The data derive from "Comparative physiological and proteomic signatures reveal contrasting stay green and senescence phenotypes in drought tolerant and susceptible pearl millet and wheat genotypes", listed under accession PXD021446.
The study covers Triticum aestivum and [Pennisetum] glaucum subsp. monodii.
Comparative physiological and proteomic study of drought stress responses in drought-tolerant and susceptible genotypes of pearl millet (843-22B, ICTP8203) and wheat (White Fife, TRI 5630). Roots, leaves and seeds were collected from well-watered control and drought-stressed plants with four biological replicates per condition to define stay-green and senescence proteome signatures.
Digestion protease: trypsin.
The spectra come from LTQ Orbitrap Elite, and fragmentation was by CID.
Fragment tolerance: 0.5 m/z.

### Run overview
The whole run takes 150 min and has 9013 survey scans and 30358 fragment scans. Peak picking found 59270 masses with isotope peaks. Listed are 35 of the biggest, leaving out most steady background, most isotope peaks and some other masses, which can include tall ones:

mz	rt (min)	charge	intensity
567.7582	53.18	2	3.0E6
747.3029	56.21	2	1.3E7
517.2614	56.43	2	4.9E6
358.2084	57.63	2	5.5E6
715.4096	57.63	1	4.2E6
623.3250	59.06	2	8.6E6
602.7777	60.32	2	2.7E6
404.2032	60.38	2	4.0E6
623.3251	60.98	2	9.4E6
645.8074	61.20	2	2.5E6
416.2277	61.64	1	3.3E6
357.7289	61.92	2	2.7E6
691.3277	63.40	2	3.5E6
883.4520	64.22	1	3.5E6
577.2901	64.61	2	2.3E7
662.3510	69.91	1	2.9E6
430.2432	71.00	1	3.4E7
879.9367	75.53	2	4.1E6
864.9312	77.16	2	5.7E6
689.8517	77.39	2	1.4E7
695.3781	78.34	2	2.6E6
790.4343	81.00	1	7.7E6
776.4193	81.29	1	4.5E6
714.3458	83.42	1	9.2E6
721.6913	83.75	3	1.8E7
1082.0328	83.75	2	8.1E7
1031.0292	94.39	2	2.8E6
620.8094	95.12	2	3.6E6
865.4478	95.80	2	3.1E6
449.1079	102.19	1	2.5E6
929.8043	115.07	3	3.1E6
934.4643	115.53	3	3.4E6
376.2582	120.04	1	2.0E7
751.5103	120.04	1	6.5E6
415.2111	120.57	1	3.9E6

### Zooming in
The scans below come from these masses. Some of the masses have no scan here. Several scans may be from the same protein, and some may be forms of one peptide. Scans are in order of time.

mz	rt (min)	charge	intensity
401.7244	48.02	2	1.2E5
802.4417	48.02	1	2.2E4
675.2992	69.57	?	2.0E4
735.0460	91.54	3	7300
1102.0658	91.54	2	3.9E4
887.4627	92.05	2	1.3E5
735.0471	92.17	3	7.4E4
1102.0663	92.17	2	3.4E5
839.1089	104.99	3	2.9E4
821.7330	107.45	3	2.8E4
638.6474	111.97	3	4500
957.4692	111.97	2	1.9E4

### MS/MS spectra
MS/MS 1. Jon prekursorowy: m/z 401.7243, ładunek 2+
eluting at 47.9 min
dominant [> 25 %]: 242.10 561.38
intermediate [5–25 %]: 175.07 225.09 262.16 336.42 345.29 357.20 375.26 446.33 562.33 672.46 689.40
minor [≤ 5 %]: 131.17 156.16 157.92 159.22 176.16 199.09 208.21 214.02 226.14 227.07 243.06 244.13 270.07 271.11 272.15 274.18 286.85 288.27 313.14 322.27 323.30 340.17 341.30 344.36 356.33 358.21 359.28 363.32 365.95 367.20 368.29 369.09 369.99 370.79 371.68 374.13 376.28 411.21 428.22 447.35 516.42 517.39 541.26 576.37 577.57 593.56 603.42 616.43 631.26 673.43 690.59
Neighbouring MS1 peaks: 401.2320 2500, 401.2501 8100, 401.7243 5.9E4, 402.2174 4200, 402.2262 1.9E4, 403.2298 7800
Proposed sequence: LQDAISR
Reliability: very likely
Interpreted peaks: 175.07 [y1], 225.09 [b2-NH3], 242.10 [b2], 262.16 [y2], 345.29 [y6²⁺], 375.26 [y3], 376.28 [y3+i], 411.21 [b4-NH3], 428.22 [b4], 446.33 [y4], 447.35 [y4+i], 561.38 [y5], 562.33 [y5+i], 689.40 [y6], 690.59 [y6+i]

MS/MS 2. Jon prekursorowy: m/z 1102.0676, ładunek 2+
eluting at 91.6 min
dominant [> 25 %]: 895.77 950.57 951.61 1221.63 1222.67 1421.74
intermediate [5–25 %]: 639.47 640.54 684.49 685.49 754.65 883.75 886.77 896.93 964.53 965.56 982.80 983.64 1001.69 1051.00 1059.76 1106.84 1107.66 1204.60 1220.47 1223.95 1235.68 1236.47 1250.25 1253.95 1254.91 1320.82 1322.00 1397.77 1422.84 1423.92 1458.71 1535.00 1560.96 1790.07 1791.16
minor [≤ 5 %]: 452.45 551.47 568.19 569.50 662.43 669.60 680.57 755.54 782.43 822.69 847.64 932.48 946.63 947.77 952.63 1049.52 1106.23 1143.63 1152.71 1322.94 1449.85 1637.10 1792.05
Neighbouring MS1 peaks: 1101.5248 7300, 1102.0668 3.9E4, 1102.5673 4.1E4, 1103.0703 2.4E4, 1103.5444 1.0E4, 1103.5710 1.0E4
Proposed sequence: AGGVEPGTLTVDGVPVDSYLTR
Reliability: near certain
Interpreted peaks: 639.47 [y5], 640.54 [y5+i], 669.60 [b8], 754.65 [y6], 755.54 [y6+i], 782.43 [b9], 883.75 [b10], 886.77 [y17-H2O²⁺], 895.77 [y17²⁺], 932.48 [y8-H2O], 950.57 [y8], 951.61 [y8+i], 964.53 [b11-H2O], 965.56 [b11-H2O+i], 982.80 [b11], 983.64 [b11+i], 1049.52 [y9], 1106.84 [y10], 1107.66 [y10+i], 1204.60 [y11-NH3], 1221.63 [y11], 1222.67 [y11+i], 1235.68 [b14-H2O], 1253.95 [b14], 1254.91 [b14+i], 1320.82 [y12], 1322.00 [y12+i], 1421.74 [y13], 1422.84 [y13+i], 1449.85 [b16], 1535.00 [y14], 1790.07 [y17], 1791.16 [y17+i]

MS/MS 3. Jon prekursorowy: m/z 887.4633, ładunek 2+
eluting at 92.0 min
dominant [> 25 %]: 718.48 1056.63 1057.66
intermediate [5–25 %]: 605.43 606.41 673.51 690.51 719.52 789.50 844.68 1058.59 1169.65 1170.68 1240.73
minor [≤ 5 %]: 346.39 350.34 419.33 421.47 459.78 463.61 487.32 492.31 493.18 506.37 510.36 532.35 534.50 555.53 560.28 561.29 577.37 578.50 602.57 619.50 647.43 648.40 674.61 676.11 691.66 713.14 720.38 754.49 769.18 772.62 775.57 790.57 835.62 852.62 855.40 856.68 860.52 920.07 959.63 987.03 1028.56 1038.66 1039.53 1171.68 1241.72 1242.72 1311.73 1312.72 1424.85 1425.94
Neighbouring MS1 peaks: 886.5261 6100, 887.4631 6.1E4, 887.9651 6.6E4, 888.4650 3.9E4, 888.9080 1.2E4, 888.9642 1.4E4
Proposed sequence: YWIAALPVADDNVAAGK
Reliability: near certain
Interpreted peaks: 350.34 [b2], 506.37 [a4], 534.50 [b4], 577.37 [a5], 605.43 [b5], 606.41 [b5+i], 690.51 [a6], 713.14 [y15²⁺], 718.48 [b6], 719.52 [b6+i], 789.50 [y8], 790.57 [y8+i], 860.52 [y9], 959.63 [y10], 1038.66 [y11-H2O], 1039.53 [y11-NH3], 1056.63 [y11], 1057.66 [y11+i], 1169.65 [y12], 1170.68 [y12+i], 1240.73 [y13], 1241.72 [y13+i], 1312.72 [b12-NH3]

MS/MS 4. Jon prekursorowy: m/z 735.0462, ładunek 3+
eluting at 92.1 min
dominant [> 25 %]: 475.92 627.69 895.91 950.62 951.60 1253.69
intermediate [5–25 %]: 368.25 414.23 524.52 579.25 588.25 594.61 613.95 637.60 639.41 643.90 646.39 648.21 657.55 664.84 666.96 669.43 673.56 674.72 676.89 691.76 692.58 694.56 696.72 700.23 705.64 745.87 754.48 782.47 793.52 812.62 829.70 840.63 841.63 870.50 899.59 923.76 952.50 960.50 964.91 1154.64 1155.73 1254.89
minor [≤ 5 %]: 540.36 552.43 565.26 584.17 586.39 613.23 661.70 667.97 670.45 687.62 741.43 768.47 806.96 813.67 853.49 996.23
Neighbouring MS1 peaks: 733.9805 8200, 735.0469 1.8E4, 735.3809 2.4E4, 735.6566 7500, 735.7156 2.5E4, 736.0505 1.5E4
The same neutral mass as scan 2, in a different charge state. The peaks in common include scan 2's b8, b9, b14, y5, y8 and y17²⁺.
Proposed sequence: AGGVEPGTLTVDGVPVDSYLTR
Reliability: very likely
Interpreted peaks: 414.23 [b5], 475.92 [y8²⁺], 552.43 [y4], 627.69 [b14²⁺], 639.41 [y5], 669.43 [b8], 754.48 [y6 or a9], 782.47 [b9], 853.49 [y7], 895.91 [y17²⁺], 950.62 [y8], 951.60 [y8+i], 1154.64 [b13], 1155.73 [b13+i], 1253.69 [b14], 1254.89 [b14+i]

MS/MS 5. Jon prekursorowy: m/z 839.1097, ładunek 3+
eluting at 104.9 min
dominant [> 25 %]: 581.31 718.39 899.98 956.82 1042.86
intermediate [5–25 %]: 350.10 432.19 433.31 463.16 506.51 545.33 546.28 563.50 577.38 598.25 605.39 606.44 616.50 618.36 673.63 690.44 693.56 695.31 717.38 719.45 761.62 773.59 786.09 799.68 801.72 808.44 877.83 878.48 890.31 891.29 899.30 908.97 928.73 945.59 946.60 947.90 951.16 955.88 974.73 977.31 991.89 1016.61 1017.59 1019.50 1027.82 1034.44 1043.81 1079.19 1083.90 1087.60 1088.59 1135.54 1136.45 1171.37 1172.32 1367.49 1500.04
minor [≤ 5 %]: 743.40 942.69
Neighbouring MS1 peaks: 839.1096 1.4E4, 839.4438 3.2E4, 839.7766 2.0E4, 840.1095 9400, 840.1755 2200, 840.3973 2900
Compared with scan 3, the neutral mass is about 741.40 Da heavier. The peaks in common include scan 3's b2, b5 and b6. Shifted by that mass, divided by the ion's charge: that scan's y15²⁺ to 1083.90 (y21²⁺ here).
Proposed sequence: YWIAALPVADDNVAAGK[+43.0058]TALWAR
Reliability: very likely
Interpreted peaks: 350.10 [b2], 432.19 [y3], 463.16 [b3], 545.33 [y4], 546.28 [y4+i], 577.38 [a5], 598.25 [y5-H2O], 605.39 [b5], 616.50 [y5], 690.44 [a6], 717.38 [y6], 718.39 [b6], 719.45 [b6+i], 786.09 [b15²⁺], 945.59 [y8], 946.60 [y8+i], 955.88 [y18²⁺], 991.89 [y19²⁺], 1016.61 [y9], 1017.59 [y9+i], 1042.86 [b20²⁺], 1083.90 [y21²⁺], 1087.60 [y10], 1088.59 [y10+i], 1135.54 [b21²⁺], 1171.37 [b22²⁺]

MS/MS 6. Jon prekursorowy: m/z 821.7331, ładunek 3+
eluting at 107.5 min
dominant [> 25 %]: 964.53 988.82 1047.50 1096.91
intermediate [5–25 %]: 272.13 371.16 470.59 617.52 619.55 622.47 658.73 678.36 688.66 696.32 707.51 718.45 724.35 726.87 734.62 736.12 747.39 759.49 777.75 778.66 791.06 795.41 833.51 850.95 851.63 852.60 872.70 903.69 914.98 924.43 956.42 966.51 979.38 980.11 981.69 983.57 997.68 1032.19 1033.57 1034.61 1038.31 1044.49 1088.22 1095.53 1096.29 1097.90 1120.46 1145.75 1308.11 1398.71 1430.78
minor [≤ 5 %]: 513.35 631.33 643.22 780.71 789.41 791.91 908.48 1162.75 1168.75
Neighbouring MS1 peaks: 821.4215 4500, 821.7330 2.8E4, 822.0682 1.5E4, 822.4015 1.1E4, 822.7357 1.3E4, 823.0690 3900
Proposed sequence: none found

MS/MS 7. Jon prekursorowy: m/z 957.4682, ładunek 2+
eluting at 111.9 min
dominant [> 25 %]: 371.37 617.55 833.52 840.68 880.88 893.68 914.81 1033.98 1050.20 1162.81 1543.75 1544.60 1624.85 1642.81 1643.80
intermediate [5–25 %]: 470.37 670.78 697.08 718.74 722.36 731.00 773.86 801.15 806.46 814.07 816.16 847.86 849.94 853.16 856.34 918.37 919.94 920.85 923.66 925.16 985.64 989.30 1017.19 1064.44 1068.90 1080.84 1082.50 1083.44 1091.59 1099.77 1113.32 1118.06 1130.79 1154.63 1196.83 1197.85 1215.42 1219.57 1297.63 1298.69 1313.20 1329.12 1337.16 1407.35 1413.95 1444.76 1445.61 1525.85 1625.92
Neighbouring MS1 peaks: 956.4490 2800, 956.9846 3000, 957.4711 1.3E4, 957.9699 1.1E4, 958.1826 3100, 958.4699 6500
Proposed sequence: DWLSSYESLDTFVVPR
Reliability: near certain
Interpreted peaks: 371.37 [y3], 470.37 [y4], 617.55 [y5], 718.74 [y6], 833.52 [y7], 1033.98 [y9], 1162.81 [y10], 1297.63 [b11], 1298.69 [b11+i], 1444.76 [b12], 1445.61 [b12+i], 1525.85 [b13-H2O], 1543.75 [b13], 1544.60 [b13+i], 1624.85 [b14-H2O], 1625.92 [b14-H2O+i], 1642.81 [b14], 1643.80 [b14+i]

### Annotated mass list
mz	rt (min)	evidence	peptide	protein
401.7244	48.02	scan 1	LQDAISR	V-type proton ATPase subunit C (A0A9R1DIL2)
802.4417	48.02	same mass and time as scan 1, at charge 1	LQDAISR	V-type proton ATPase subunit C (A0A9R1DIL2)
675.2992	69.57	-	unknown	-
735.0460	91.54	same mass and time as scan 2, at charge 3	AGGVEPGTLTVDGVPVDSYLTR	V-type proton ATPase subunit C (A0A9R1DIL2)
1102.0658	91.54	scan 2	AGGVEPGTLTVDGVPVDSYLTR	V-type proton ATPase subunit C (A0A9R1DIL2)
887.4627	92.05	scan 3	YWIAALPVADDNVAAGK	V-type proton ATPase subunit C (A0A9R1DIL2)
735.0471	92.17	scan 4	AGGVEPGTLTVDGVPVDSYLTR	V-type proton ATPase subunit C (A0A9R1DIL2)
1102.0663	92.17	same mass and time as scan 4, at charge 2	AGGVEPGTLTVDGVPVDSYLTR	V-type proton ATPase subunit C (A0A9R1DIL2)
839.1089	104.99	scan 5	YWIAALPVADDNVAAGK[+43.0058]TALWAR	V-type proton ATPase subunit C (A0A9R1DIL2)
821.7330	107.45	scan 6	unknown	-
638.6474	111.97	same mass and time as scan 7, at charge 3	DWLSSYESLDTFVVPR	V-type proton ATPase subunit C (A0A9R1DIL2)
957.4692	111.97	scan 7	DWLSSYESLDTFVVPR	V-type proton ATPase subunit C (A0A9R1DIL2)

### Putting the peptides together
- Scans 1, 2, 3, 4, 5 and 7: 5 peptides of V-type proton ATPase subunit C (LOC123149800, A0A9R1DIL2, Triticum aestivum). These scans cover residues 5-34, 88-109 and 200-215 of its 380 residues.